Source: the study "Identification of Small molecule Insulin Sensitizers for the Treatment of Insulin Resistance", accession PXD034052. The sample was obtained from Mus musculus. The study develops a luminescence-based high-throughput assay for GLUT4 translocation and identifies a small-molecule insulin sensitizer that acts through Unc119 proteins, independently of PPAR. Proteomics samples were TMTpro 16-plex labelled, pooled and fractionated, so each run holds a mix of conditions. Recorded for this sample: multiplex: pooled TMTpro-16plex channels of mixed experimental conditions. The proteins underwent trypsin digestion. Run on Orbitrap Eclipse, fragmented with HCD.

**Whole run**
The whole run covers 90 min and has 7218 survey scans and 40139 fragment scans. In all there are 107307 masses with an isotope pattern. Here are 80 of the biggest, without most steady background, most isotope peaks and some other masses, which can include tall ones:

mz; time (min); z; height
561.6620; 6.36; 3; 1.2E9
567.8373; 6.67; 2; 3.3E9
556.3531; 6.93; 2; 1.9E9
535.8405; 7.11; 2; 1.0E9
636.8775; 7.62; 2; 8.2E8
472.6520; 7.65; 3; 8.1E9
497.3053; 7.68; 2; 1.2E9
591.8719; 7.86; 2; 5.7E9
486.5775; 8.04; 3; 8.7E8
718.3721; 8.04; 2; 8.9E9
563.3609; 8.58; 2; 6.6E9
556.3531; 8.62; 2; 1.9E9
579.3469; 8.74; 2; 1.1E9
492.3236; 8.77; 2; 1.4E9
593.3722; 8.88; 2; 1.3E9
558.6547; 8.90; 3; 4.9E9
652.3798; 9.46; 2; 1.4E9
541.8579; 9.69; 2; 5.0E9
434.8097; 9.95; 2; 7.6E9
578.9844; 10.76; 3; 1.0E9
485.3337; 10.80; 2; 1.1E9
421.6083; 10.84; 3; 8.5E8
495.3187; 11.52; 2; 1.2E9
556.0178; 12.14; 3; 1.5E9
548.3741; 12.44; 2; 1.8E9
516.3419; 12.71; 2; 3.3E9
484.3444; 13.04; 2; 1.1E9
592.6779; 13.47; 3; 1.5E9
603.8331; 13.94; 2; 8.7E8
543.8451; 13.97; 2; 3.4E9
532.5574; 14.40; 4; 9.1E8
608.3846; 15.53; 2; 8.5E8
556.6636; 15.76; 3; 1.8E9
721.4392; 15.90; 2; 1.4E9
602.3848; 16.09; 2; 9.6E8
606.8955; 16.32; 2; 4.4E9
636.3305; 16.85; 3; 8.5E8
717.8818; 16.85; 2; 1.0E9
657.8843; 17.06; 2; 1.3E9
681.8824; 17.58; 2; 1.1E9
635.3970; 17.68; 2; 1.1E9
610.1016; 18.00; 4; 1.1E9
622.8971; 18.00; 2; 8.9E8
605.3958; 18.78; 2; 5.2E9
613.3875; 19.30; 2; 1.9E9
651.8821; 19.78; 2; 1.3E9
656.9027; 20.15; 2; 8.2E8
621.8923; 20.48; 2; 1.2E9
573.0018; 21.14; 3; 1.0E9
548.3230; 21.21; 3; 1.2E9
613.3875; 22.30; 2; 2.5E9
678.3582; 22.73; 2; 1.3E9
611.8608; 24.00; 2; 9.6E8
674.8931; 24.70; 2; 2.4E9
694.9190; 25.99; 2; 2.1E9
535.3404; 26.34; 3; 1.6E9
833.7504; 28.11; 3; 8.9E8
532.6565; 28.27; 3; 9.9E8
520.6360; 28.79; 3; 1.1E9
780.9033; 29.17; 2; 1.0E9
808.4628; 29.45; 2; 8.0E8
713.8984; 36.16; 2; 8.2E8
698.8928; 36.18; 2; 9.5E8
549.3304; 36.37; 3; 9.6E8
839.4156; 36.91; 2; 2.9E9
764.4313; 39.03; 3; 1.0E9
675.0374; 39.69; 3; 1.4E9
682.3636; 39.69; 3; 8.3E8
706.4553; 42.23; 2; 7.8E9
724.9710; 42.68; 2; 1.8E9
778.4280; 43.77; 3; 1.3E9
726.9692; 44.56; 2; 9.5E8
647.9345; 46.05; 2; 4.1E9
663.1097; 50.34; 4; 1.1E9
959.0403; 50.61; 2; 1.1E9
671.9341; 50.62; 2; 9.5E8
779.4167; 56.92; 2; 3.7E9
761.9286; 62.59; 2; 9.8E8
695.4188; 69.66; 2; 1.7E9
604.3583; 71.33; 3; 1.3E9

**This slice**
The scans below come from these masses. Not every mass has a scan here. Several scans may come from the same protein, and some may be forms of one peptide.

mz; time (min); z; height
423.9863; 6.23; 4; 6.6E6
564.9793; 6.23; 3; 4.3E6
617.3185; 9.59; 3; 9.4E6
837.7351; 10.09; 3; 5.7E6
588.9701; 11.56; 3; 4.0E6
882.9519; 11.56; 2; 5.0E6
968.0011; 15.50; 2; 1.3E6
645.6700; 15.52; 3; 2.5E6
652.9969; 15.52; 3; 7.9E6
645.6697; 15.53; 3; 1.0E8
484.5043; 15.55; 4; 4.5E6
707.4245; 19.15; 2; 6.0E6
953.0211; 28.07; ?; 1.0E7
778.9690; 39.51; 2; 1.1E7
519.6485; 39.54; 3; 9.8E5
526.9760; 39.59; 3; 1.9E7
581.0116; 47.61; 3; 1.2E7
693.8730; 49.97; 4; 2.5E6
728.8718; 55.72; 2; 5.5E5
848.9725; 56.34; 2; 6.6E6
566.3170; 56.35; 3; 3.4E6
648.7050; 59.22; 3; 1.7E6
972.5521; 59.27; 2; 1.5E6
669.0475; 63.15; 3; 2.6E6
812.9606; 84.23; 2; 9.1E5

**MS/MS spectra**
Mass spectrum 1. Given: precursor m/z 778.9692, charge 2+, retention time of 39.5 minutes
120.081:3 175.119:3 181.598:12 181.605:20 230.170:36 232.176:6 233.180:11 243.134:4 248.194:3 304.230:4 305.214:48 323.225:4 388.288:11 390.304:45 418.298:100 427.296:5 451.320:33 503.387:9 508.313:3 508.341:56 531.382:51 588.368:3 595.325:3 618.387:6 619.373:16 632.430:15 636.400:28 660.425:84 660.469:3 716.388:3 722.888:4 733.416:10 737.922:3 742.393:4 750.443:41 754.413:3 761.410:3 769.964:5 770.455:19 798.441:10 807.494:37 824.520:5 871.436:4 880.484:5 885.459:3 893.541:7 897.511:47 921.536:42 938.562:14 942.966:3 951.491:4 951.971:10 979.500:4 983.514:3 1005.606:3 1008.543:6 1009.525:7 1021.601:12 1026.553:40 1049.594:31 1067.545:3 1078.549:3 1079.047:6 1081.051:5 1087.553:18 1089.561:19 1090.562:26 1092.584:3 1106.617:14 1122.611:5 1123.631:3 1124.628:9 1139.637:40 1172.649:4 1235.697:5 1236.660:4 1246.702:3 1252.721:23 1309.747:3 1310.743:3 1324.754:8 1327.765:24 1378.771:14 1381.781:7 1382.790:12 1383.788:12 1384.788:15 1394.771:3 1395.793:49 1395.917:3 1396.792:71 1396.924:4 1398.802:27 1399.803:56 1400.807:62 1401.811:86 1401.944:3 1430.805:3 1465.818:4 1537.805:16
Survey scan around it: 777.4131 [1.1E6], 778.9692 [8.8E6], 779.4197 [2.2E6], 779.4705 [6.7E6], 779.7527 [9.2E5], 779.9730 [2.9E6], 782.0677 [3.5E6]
Assigned peaks:
y1	451.32
y2	508.34
y3	636.40
y4	750.44
y5	897.51
y6	1026.55
y7	1139.64
b1	418.30
b2	531.38
b3	660.43
b4	807.49
b5	921.54
b6	1049.59
b7	1106.62
y3-H2O	618.39
y3-NH3	619.37
y4-NH3	733.42
y5-NH3	880.48
y6-H2O	1008.54
y6-NH3	1009.53
y7-NH3	1122.61
a1	390.30
a2	503.39
a3	632.43
a5	893.54
a6	1021.60
p-H2O^2+	769.96
p-NH3^2+	770.46
internal LE	243.13
imm(F)	120.08
tag ion	305.21
First choice: [TMTpro]-LLEFNQGK[TMTpro]
Confidence in the match: 0.99
Also possible: none close
From: Glycine--tRNA ligase (Gars1, Q9CZD3)

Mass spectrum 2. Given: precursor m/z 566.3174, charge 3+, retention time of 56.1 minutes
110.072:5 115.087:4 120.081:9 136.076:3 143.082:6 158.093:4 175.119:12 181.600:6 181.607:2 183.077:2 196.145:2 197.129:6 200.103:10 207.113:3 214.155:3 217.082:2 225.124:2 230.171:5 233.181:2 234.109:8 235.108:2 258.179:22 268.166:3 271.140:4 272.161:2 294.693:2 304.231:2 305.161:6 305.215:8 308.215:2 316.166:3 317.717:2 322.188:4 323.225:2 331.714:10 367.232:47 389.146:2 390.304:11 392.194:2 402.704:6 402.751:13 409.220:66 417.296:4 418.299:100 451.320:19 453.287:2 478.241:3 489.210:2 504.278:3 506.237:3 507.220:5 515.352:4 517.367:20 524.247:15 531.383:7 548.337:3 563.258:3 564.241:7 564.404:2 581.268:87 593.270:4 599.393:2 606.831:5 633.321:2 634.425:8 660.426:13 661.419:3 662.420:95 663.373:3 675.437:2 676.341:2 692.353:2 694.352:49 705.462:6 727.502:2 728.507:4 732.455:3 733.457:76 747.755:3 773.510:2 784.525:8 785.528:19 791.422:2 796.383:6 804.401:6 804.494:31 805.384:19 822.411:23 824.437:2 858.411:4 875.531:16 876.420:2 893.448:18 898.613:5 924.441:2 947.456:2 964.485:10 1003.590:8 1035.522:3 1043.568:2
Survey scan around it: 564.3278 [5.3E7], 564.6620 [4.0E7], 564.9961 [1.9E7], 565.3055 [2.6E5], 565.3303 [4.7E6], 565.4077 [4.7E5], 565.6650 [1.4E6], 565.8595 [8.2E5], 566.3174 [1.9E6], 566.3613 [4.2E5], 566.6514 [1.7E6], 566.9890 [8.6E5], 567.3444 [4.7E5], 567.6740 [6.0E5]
Assigned peaks:
y1	175.12
y2	322.19
y3	409.22
y4	524.25
y5	581.27
y6	694.35
y7	822.41
y8	893.45
y9	964.49
y10	1035.52
b1	418.30
b2	515.35
b3	662.42
b4	733.46
b5	804.49
b6	875.53
b7	1003.59
y1-NH3	158.09
y2-NH3	305.16
y3-NH3	392.19
y4-H2O	506.24
y4-NH3	507.22
y5-H2O	563.26
y5-NH3	564.24
y6-H2O	676.34
y7-H2O	804.40
y7-NH3	805.38
y7-H2O^2+	402.70
y8-NH3	876.42
y9-NH3	947.46
a1	390.30
a3	634.43
a4	705.46
internal AA-CO	115.09
internal AA	143.08
internal AQ	200.10
internal SF-CO	207.11
internal SF	235.11
internal AAQ	271.14
internal PFA	316.17
imm(F)	120.08
tag ion	305.22
First choice: [TMTpro]-LPFAAAQIGN[Deamidated]SFR
Confidence in the match: 0.99
Also possible: none close
From: Glycine--tRNA ligase (Gars1, Q9CZD3)

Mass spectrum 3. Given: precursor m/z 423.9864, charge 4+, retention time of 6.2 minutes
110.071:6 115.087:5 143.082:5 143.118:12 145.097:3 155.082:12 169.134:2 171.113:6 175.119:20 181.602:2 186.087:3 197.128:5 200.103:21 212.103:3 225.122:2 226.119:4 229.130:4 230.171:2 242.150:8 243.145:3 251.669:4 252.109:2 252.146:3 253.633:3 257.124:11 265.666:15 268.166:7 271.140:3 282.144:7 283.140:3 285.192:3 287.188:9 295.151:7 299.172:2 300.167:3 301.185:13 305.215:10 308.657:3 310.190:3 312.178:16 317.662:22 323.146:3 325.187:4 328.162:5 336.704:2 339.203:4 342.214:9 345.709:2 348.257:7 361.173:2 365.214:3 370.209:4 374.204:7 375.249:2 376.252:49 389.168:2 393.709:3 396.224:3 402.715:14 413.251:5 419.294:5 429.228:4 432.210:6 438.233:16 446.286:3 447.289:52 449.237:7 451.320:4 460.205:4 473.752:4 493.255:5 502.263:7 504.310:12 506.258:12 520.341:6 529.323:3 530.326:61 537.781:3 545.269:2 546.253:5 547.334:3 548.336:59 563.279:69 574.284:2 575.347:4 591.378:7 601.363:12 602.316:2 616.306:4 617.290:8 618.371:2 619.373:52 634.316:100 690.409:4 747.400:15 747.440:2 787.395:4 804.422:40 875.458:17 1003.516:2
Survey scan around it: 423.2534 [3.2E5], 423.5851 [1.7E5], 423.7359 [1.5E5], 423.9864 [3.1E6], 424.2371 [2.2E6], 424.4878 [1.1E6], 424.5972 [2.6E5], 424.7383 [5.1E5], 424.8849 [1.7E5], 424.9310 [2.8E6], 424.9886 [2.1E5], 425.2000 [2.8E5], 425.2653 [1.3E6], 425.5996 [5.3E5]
Assigned peaks:
y1	175.12
y2	312.18
y3	449.24
y3^2+	225.12
y4	506.26
y4^2+	253.63
y5	563.28
y5^2+	282.14
y6	634.32
y6^2+	317.66
y7	747.40
y7^2+	374.20
y8	804.42
y8^2+	402.72
y9	875.46
y9^2+	438.23
y10^2+	473.75
y11	1003.52
y11^2+	502.26
y12^2+	537.78
b1	376.25
b2	447.29
b3	548.34
b4	619.37
b5	690.41
y2-NH3	295.15
y3-NH3	432.21
y5-NH3	546.25
y6-NH3	617.29
y8-NH3	787.40
b3-H2O	530.33
b4-H2O	601.36
a1	348.26
a2	419.29
a3	520.34
a4	591.38
internal AA-CO	115.09
internal AA	143.08
internal GL-CO	143.12
internal GL	171.11
internal AGG	186.09
internal AAG	200.10
internal AGL	242.15
internal GGH	252.11
internal GAAG	257.12
internal AAGA	271.14
internal GLAG	299.17
internal AGGH	323.15
internal GGHH	389.17
imm(H)	110.07
tag ion	305.22
First choice: [TMTpro]-AATAAGAAGLAGGHHR
Confidence in the match: 0.99
Also possible: none close
From: General transcription factor IIE subunit 1 (Gtf2e1, Q9D0D5)

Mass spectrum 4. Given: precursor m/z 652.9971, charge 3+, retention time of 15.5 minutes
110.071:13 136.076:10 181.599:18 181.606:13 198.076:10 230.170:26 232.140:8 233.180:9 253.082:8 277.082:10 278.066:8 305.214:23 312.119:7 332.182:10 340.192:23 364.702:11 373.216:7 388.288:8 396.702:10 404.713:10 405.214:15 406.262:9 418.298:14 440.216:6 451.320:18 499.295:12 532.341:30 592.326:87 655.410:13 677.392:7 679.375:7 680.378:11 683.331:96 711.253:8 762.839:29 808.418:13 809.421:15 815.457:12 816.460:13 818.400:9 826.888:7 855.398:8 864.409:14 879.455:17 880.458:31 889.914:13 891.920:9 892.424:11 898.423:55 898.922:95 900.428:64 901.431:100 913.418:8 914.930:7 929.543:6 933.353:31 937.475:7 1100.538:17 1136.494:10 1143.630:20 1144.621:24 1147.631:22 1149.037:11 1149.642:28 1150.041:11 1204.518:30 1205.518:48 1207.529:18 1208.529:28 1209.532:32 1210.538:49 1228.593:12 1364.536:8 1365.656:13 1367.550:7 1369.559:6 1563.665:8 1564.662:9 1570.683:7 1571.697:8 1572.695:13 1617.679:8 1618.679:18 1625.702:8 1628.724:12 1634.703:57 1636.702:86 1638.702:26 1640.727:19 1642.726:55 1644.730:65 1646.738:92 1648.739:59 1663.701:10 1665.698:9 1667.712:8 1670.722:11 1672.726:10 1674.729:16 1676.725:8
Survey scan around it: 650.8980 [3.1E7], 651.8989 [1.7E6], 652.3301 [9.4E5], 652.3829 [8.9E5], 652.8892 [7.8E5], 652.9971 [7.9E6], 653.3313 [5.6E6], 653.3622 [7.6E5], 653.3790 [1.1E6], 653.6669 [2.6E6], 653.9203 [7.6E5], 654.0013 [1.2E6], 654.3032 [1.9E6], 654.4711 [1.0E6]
Assigned peaks:
y1	451.32
y3	655.41
y5	937.48
y6	1100.54
y7	1228.59
y8	1365.66
y8^2+	683.33
b1	406.26
b3	592.33
imm(H)	110.07
imm(Y)	136.08
tag ion	305.21
First choice: [TMTpro]-TADHQYMEGFK[TMTpro], carrying a sodium ion in place of a proton (+21.982 Da) at an undetermined site
Confidence in the match: 0.40
Also possible: none close
From: Hsp90 co-chaperone Cdc37 (Cdc37, Q61081), if the peptide is right

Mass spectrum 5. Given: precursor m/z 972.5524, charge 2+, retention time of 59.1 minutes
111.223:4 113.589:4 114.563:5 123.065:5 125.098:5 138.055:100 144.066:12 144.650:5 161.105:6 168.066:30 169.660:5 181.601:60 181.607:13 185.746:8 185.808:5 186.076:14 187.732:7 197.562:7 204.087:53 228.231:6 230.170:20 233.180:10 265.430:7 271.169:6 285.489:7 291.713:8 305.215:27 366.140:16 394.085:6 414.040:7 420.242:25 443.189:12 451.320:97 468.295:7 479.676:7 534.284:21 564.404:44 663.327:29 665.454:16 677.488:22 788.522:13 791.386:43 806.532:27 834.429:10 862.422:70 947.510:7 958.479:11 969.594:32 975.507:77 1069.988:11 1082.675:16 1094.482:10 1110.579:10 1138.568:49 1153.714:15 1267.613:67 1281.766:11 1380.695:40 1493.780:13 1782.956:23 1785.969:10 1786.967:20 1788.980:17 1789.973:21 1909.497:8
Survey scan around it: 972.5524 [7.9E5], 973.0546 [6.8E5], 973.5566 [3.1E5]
Assigned peaks:
y1	451.32
y2	564.40
y3	677.49
y4	806.53
y5	969.59
y6	1082.68
y7	1153.71
y8	1281.77
b1	420.24
b2	534.28
b3	663.33
b4	791.39
b5	862.42
b6	975.51
b7	1138.57
b8	1267.61
b9	1380.70
b10	1493.78
y4-H2O	788.52
b6-NH3	958.48
a5	834.43
a6	947.51
a7	1110.58
internal NEQA	443.19
tag ion	305.22
First choice: [TMTpro]-DNEQALYELLK[TMTpro]
Confidence in the match: 0.99
Also possible: none close
From: Mesoderm induction early response protein 3 (Mier3, Q3UHF3)

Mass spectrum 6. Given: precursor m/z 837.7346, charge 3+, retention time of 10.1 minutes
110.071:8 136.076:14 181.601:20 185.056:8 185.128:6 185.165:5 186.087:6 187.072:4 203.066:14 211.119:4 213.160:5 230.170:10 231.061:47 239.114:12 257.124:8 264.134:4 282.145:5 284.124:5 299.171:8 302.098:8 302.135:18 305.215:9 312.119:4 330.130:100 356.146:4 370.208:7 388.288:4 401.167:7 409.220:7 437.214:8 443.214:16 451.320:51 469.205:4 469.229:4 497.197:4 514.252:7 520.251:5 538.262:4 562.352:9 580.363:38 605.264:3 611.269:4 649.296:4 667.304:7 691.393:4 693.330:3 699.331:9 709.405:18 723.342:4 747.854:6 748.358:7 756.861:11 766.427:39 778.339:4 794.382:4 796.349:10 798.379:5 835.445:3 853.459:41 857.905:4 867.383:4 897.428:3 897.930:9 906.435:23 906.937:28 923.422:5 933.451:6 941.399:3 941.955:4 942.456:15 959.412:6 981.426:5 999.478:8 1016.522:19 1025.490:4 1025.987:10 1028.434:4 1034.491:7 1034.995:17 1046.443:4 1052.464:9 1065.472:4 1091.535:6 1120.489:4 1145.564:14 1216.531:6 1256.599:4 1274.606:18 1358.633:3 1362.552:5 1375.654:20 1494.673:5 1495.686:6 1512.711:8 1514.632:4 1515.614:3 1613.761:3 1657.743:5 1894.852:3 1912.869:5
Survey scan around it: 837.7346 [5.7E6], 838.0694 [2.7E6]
Assigned peaks: nothing assigned
First choice: not identified

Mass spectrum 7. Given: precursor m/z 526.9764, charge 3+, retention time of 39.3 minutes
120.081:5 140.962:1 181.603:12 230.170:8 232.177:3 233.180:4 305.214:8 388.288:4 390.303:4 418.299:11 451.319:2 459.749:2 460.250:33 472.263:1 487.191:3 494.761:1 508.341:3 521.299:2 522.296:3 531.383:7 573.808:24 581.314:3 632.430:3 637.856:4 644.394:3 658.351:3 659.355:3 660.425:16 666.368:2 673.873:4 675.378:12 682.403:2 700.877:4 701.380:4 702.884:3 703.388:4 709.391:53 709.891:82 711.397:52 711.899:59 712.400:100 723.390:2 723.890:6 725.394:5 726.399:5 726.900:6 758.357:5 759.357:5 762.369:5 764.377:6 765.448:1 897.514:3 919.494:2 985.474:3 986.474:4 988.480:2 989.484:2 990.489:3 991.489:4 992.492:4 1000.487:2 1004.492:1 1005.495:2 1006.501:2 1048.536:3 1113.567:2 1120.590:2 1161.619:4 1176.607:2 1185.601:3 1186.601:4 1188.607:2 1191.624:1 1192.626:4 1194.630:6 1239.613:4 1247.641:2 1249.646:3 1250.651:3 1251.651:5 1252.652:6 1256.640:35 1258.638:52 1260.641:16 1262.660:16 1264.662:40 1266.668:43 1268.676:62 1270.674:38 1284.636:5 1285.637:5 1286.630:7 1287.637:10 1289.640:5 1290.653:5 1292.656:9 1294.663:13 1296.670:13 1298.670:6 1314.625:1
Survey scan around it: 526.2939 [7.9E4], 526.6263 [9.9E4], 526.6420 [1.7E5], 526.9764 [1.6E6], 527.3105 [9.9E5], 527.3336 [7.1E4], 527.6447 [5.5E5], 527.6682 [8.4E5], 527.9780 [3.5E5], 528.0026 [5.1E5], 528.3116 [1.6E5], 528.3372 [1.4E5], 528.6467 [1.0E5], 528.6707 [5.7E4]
Assigned peaks: nothing assigned
First choice: none found

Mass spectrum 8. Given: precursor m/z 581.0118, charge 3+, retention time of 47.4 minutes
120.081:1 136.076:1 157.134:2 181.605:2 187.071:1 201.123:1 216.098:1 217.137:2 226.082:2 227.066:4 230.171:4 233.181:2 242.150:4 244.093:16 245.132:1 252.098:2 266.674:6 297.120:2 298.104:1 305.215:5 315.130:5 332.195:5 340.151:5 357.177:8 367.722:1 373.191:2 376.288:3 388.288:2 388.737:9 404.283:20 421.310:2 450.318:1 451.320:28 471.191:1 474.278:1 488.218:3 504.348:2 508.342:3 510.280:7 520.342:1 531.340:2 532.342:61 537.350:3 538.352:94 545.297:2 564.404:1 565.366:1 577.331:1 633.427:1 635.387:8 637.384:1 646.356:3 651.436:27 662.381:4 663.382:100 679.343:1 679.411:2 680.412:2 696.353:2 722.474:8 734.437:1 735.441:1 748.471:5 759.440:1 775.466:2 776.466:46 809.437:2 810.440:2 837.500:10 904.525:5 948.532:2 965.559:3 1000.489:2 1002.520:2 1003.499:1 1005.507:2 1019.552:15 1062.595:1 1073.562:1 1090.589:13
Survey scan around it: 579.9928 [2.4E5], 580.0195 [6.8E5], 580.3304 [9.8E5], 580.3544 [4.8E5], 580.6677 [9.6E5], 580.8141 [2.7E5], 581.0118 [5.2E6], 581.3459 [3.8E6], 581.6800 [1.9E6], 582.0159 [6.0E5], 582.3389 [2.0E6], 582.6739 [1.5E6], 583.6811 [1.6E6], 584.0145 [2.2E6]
Assigned peaks:
y1	451.32
y2	538.35
y3	651.44
y4	722.47
y5	837.50
y6	965.56
b1	404.28
b2	532.34
b3	663.38
b4	776.47
b5	904.53
b6	1019.55
b7	1090.59
y2-H2O	520.34
y3-H2O	633.43
y6-NH3	948.53
y6-H2O^2+	474.28
b3-NH3	646.36
b4-NH3	759.44
b6-NH3	1002.52
b7-NH3	1073.56
a1	376.29
a2	504.35
a3	635.39
a4	748.47
a7	1062.60
internal DA	187.07
internal IS	201.12
internal QD-CO	216.10
internal ML-CO	217.14
internal LQ	242.15
internal QD	244.09
internal ML	245.13
internal QDA	315.13
internal LQD	357.18
internal QML	373.19
internal MLQD	488.22
tag ion	305.22
First choice: [TMTpro]-VQMLQDAISK[TMTpro]
Confidence in the match: 0.99
Also possible: none close
From: Hsp90 co-chaperone Cdc37 (Cdc37, Q61081)

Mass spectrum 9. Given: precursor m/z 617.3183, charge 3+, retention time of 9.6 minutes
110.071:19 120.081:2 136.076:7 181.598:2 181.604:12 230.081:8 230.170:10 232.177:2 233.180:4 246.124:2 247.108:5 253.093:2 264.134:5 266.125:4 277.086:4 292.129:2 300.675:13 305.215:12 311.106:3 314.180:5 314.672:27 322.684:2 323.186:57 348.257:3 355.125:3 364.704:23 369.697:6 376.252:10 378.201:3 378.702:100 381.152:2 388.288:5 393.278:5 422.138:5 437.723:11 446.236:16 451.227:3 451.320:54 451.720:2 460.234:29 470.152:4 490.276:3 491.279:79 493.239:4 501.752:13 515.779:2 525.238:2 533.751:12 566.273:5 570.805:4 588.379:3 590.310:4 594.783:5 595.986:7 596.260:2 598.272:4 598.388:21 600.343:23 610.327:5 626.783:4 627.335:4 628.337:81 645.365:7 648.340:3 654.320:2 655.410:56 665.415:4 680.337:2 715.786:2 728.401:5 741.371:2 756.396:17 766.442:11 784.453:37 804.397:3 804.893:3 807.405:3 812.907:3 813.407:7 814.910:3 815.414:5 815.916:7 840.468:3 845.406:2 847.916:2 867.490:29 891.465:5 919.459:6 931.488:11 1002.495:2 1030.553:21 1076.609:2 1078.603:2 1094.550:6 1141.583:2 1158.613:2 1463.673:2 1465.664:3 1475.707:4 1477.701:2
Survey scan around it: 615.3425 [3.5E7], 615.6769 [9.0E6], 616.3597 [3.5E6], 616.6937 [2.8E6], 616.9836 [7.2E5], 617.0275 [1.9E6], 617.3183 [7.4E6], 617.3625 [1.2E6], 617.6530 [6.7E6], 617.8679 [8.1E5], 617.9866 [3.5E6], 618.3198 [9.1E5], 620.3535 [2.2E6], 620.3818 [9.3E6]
Assigned peaks:
y1	451.32
y2	598.39
y3	655.41
y4	784.45
y5	931.49
y6	1094.55
y8^2+	680.34
b1	376.25
b2	491.28
b3	628.34
b3^2+	314.67
b4	756.40
b4^2+	378.70
b5	919.46
b5^2+	460.23
b6^2+	533.75
b7^2+	598.27
b8^2+	626.78
y4-H2O	766.44
y5-CH4SO	867.49
y6-CH4SO	1030.55
y7-CH4SO	1158.61
y8-CH4SO^2+	648.34
b3-H2O	610.33
b4-H2O^2+	369.70
b5-H2O^2+	451.23
b5-NH3^2+	451.72
b6-CH4SO	1002.50
b6-NH3^2+	525.24
a1	348.26
a3	600.34
a4	728.40
a5	891.47
p-CH4SO^3+	595.99
internal DH	253.09
internal QY-CO	264.13
internal HQ	266.13
internal M[Oxidation]E	277.09
internal QY	292.13
internal YM[Oxidation]	311.11
internal DHQ	381.15
imm(H)	110.07
imm(F)	120.08
imm(Y)	136.08
tag ion	305.22
First choice: [TMTpro]-ADHQYM[Oxidation]EGFK[TMTpro]
Confidence in the match: 0.99
Also possible: none close
From: Hsp90 co-chaperone Cdc37 (Cdc37, Q61081)

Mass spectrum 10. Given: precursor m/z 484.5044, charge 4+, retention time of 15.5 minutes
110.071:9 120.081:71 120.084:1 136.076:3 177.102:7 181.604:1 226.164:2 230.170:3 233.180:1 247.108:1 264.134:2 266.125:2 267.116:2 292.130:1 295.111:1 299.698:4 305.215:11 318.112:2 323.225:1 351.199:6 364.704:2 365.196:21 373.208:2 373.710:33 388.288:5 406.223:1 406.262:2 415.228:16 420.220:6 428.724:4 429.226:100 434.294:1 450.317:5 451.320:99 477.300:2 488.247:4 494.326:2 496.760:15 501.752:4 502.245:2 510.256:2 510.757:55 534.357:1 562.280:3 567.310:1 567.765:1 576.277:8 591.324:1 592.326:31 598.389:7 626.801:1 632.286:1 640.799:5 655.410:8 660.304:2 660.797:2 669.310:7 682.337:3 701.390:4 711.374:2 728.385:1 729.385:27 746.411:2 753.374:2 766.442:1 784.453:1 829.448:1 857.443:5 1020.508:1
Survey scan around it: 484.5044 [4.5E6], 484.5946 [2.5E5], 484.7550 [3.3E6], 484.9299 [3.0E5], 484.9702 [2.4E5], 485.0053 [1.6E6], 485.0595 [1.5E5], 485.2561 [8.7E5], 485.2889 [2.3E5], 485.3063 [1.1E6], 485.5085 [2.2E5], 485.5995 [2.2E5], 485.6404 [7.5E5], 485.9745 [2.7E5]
Relative to scan 9, the neutral mass is about 85.06 Da heavier. Shared peaks include that scan's y1, y2, y3 and y4. Shifted by that mass, divided by the ion's charge: that scan's b6^2+ to 576.28 (b7^2+ here), b7^2+ to 640.80 (b8^2+ here), b8^2+ to 669.31 (b9^2+ here).
Assigned peaks:
y1	451.32
y1^2+	226.16
y2	598.39
y2^2+	299.70
y3	655.41
y4	784.45
b1	406.26
b2	477.30
b3	592.33
b4	729.39
b4^2+	365.20
b5	857.44
b5^2+	429.23
b6	1020.51
b6^2+	510.76
b7^2+	576.28
b8^2+	640.80
b9^2+	669.31
y1-NH3	434.29
y4-H2O	766.44
b4-H2O	711.37
b5-H2O^2+	420.22
b6-H2O^2+	501.75
b6-NH3^2+	502.25
b7-NH3^2+	567.77
b8-NH3^2+	632.29
b9-H2O^2+	660.30
b9-NH3^2+	660.80
a4	701.39
a5	829.45
internal QY-CO	264.13
internal HQ	266.13
internal YM-CO	267.12
internal QY	292.13
internal YM	295.11
internal MEG	318.11
imm(H)	110.07
imm(F)	120.08
imm(Y)	136.08
tag ion	305.22
First choice: [TMTpro]-TADHQYMEGFK[TMTpro]
Confidence in the match: 0.99
Also possible: none close
From: Hsp90 co-chaperone Cdc37 (Cdc37, Q61081)

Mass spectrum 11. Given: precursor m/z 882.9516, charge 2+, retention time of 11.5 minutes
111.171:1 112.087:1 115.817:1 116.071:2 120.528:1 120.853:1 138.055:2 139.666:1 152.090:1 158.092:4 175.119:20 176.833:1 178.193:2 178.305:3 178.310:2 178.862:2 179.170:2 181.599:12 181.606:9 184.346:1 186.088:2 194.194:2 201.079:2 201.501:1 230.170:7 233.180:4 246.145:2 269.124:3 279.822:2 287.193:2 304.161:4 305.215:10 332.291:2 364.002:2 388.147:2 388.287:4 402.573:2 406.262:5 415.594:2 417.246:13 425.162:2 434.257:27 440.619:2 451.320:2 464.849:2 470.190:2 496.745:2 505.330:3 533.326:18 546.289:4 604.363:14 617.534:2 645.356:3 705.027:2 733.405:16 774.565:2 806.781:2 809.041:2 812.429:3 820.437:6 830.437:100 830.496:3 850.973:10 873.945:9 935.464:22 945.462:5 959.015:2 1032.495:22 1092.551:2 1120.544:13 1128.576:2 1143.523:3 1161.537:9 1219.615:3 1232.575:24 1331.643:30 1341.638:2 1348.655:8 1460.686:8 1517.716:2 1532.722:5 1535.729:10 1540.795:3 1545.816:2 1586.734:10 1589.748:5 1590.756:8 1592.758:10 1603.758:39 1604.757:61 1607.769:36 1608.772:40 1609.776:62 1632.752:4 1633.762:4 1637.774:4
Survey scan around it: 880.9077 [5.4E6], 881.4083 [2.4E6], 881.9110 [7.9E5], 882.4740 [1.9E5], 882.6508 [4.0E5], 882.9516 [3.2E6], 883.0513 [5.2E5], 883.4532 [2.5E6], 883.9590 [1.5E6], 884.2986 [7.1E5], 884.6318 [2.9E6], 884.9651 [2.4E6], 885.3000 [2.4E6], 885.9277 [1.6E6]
Assigned peaks:
y1	175.12
y2	304.16
y3	417.25
y4	546.29
y5	645.36
y7	830.44
y8	945.46
y9	1032.50
y10	1161.54
y11	1232.58
y12	1331.64
b1	434.26
b2	533.33
b3	604.36
b4	733.41
b5	820.44
b6	935.46
b8	1120.54
b9	1219.62
b10	1348.66
y1-NH3	158.09
y7-H2O	812.43
y10-H2O	1143.52
a1	406.26
a2	505.33
a8	1092.55
p-H2O^2+	873.95
internal GQ	186.09
internal SDGQ	388.15
imm(R-NH3)	112.09
tag ion	305.22
First choice: [TMTpro]-EVAESDGQVELER
Confidence in the match: 0.99
Also possible: none close
From: Hsp90 co-chaperone Cdc37 (Cdc37, Q61081)

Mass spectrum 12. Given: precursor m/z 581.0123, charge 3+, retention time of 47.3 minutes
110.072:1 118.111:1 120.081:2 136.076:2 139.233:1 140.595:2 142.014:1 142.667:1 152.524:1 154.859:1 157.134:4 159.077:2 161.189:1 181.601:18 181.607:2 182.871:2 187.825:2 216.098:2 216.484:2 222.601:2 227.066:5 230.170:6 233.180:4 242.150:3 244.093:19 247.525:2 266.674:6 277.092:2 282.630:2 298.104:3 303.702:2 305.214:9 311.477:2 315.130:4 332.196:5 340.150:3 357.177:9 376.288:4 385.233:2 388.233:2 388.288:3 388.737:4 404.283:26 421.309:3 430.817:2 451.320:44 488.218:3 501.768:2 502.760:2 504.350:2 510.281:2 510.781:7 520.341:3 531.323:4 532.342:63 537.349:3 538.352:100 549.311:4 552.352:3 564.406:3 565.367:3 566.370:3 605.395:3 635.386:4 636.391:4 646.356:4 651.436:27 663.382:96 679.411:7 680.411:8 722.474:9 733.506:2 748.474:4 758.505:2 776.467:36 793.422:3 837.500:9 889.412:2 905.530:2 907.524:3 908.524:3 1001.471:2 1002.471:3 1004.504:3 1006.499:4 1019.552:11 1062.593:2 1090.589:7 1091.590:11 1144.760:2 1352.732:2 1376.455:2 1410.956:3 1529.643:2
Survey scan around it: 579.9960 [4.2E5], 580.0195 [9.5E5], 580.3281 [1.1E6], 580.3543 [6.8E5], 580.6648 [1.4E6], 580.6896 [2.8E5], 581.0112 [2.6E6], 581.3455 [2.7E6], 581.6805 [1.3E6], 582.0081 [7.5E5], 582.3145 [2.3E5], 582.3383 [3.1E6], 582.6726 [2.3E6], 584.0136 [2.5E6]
Same precursor as scan 8 and at about the same time. Shared peaks include scan 8's b4, b6, b7, y1, y2, y3, y4 and y5.
Assigned peaks:
y1	451.32
y2	538.35
y3	651.44
y4	722.47
y5	837.50
b1	404.28
b2	532.34
b3	663.38
b4	776.47
b6	1019.55
b7	1090.59
y2-H2O	520.34
b3-NH3	646.36
a1	376.29
a2	504.35
a3	635.39
a4	748.47
a7	1062.59
internal QD-CO	216.10
internal LQ	242.15
internal QD	244.09
internal QDA	315.13
internal LQD	357.18
internal MLQD	488.22
tag ion	305.21
First choice: [TMTpro]-VQMLQDAISK[TMTpro]
Confidence in the match: 0.99
Also possible: none close
From: Hsp90 co-chaperone Cdc37 (Cdc37, Q61081)

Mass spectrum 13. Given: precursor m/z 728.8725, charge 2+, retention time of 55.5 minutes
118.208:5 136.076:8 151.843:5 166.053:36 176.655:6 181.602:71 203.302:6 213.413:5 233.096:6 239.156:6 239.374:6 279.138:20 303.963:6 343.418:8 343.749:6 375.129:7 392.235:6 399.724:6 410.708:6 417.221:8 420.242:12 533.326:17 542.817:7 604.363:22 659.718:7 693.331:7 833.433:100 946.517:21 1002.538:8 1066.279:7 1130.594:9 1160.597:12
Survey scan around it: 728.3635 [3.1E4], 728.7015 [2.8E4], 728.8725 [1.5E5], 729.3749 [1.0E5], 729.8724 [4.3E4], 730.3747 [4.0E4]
Assigned peaks:
y1	166.05
y2	279.14
b1	420.24
b2	533.33
b3	604.36
b5	833.43
b6	946.52
b8-H2O	1160.60
internal MT	233.10
First choice: [TMTpro]-DLANDIMTLM[Oxidation]
Confidence in the match: 0.99
Also possible: none close
From: AP-3 complex subunit delta-1 (Ap3d1, O54774)

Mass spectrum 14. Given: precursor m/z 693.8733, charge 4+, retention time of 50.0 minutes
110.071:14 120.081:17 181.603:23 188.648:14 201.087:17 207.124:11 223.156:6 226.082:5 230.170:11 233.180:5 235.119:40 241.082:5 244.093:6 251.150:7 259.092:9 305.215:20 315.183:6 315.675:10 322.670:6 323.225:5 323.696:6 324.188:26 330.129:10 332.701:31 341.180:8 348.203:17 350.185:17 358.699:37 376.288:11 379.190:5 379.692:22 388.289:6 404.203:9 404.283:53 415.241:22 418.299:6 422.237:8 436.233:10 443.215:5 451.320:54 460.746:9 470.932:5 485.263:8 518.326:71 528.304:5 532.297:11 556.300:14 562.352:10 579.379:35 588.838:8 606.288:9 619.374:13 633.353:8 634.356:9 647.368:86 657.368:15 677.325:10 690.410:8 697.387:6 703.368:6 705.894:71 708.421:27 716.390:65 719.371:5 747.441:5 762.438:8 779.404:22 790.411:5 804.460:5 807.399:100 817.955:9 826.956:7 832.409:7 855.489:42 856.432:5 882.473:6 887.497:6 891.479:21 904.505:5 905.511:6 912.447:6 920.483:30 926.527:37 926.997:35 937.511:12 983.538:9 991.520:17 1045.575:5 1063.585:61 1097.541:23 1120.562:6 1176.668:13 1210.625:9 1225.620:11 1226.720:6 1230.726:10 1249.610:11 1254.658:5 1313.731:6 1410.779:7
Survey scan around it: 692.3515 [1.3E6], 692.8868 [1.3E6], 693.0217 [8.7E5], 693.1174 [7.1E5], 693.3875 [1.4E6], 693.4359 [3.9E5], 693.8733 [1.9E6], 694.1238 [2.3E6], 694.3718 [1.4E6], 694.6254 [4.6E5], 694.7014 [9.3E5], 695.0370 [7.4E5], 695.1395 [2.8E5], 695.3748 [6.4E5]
Assigned peaks:
y1	451.32
y2	579.38
y3	708.42
y4	855.49
y5	926.53
y6	1063.59
y6^2+	532.30
y7	1176.67
y7^2+	588.84
y8	1313.73
y8^2+	657.37
y9	1410.78
y9^2+	705.89
y9^3+	470.93
y10^2+	762.44
y11^2+	826.96
y12^2+	891.48
y13^2+	927.00
y14^2+	983.54
b1	404.28
b2	518.33
b3	647.37
b4	807.40
b5	920.48
b6	991.52
b7	1120.56
b8	1249.61
b16^2+	1097.54
y2-NH3	562.35
y3-H2O	690.41
y6-H2O	1045.58
y9-NH3^2+	697.39
y11-H2O^2+	817.96
y12-H2O^2+	882.47
a1	376.29
a3	619.37
a4	779.40
internal AE	201.09
internal PH-CO	207.12
internal HI-CO	223.16
internal NE-H2O	226.08
internal PH	235.12
internal EE-H2O	241.08
internal NE	244.09
internal HI	251.15
internal EE	259.09
internal AEE	330.13
internal LPH	348.20
internal LAEE	443.22
internal PHIH	485.26
internal PHIHA	556.30
internal PHIHAF	703.37
imm(H)	110.07
imm(F)	120.08
tag ion	305.22
First choice: [TMTpro]-VNEC[Carbamidomethyl]LAEELPHIHAFEQK[TMTpro]
Confidence in the match: 0.99
Also possible: none close
From: BolA-like protein 2 (Bola2, Q8BGS2)

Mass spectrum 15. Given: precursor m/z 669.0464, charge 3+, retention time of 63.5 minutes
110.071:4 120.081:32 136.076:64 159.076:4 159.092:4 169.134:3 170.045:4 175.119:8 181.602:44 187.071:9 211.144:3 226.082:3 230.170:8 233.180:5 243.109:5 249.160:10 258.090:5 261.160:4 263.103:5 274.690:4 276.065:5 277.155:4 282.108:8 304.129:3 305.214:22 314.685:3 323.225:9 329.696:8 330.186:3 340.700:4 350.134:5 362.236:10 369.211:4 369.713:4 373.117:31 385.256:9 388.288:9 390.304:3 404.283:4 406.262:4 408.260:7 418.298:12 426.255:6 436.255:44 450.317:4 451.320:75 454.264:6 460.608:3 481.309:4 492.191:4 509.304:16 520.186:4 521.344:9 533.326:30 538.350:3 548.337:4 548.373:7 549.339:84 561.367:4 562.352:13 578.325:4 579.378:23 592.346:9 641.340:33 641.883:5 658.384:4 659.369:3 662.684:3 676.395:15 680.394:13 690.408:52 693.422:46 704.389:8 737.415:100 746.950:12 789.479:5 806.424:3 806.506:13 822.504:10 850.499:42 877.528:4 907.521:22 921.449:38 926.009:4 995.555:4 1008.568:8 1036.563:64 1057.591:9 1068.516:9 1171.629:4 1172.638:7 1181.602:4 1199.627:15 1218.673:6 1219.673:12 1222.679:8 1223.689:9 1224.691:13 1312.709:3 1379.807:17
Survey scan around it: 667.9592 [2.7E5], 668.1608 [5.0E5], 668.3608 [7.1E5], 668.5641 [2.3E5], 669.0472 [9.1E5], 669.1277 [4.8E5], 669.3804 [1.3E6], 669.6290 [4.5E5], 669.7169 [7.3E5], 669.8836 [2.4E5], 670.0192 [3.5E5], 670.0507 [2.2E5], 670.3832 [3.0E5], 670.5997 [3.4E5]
Assigned peaks:
y1	451.32
y2	579.38
y3	693.42
y4	806.51
y7^2+	578.33
b1	418.30
b2	533.33
b3	680.39
b4	737.42
b5	850.50
b6	907.52
b7	1036.56
b8	1199.63
b9	1312.71
y2-H2O	561.37
y2-NH3	562.35
y3-NH3	676.40
y4-NH3	789.48
a1	390.30
a5	822.50
a7	1008.57
a8	1171.63
internal GE-CO	159.08
internal GE	187.07
internal NQ	243.11
internal YI-CO	249.16
internal DF	263.10
internal YI	277.16
internal GEY	350.13
imm(F)	120.08
imm(Y)	136.08
tag ion	305.21
First choice: [TMTpro]-LDFGIGEYINQK[TMTpro]
Confidence in the match: 0.99
Also possible: none close
From: Reticulophagy regulator 1 (Retreg1, Q8VE91)

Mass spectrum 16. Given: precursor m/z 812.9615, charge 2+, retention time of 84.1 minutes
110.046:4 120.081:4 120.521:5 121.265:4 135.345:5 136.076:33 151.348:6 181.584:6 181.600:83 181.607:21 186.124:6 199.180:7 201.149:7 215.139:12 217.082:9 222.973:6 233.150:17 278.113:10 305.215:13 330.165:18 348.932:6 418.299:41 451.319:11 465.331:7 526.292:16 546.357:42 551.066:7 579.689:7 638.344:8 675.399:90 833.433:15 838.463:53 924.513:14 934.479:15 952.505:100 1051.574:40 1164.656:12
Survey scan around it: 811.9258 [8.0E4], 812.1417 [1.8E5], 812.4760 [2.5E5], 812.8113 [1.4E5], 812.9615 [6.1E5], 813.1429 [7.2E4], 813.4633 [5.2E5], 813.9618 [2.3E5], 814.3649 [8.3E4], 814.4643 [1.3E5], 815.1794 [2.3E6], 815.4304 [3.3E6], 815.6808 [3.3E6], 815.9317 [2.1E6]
Assigned peaks:
y2	233.15
b1	418.30
b2	546.36
b3	675.40
b4	838.46
b5	952.51
b6	1051.57
b7	1164.66
y2-H2O	215.14
y3-H2O	330.17
a5	924.51
internal DT	217.08
internal YN	278.11
imm(Y)	136.08
tag ion	305.22
First choice: [TMTpro]-IQEYNVLLDTL
Confidence in the match: 0.99
Also possible: none close
From: Alpha-2-macroglobulin receptor-associated protein (Lrpap1, P55302)

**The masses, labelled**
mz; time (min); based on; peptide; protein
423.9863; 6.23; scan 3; [TMTpro]-AATAAGAAGLAGGHHR; Gtf2e1
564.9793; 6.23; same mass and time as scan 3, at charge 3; [TMTpro]-AATAAGAAGLAGGHHR; Gtf2e1
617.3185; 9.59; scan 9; [TMTpro]-ADHQYM[Oxidation]EGFK[TMTpro]; Cdc37
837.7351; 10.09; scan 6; unlabelled; -
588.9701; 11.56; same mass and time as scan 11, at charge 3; [TMTpro]-EVAESDGQVELER; Cdc37
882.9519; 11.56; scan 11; [TMTpro]-EVAESDGQVELER; Cdc37
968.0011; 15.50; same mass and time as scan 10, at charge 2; [TMTpro]-TADHQYMEGFK[TMTpro]; Cdc37
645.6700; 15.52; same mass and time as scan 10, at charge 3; [TMTpro]-TADHQYMEGFK[TMTpro]; Cdc37
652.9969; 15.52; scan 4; [TMTpro]-TADHQYMEGFK[TMTpro], carrying a sodium ion in place of a proton (+21.982 Da) at an undetermined site (only a guess); Cdc37, if the peptide is right
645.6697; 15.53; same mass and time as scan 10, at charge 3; [TMTpro]-TADHQYMEGFK[TMTpro]; Cdc37
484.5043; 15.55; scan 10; [TMTpro]-TADHQYMEGFK[TMTpro]; Cdc37
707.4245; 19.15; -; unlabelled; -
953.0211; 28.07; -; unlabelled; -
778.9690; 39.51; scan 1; [TMTpro]-LLEFNQGK[TMTpro]; Gars1
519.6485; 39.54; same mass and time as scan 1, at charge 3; [TMTpro]-LLEFNQGK[TMTpro]; Gars1
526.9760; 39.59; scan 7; unlabelled; -
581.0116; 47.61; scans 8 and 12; [TMTpro]-VQMLQDAISK[TMTpro]; Cdc37
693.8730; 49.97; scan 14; [TMTpro]-VNEC[Carbamidomethyl]LAEELPHIHAFEQK[TMTpro]; Bola2
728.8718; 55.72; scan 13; [TMTpro]-DLANDIMTLM[Oxidation]; Ap3d1
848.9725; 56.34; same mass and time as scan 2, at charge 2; [TMTpro]-LPFAAAQIGN[Deamidated]SFR; Gars1
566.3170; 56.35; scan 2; [TMTpro]-LPFAAAQIGN[Deamidated]SFR; Gars1
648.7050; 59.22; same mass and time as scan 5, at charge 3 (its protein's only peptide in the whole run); [TMTpro]-DNEQALYELLK[TMTpro]; Mier3 (rests on one peptide)
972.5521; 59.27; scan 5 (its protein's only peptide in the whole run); [TMTpro]-DNEQALYELLK[TMTpro]; Mier3 (rests on one peptide)
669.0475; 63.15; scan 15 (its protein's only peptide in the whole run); [TMTpro]-LDFGIGEYINQK[TMTpro]; Retreg1 (rests on one peptide)
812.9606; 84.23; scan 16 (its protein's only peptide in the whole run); [TMTpro]-IQEYNVLLDTL; Lrpap1 (rests on one peptide)

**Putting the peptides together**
- Scans 1 and 2: 2 peptides of Glycine--tRNA ligase (Gars1, Q9CZD3). These scans cover residues 301-321 of its 729 residues.
- Scans 8, 9, 10, 11 and 12: 4 peptides of Hsp90 co-chaperone Cdc37 (Cdc37, Q61081). These scans cover residues 72-84, 244-254 and 315-324 of its 379 residues. Scan 4 may belong here too.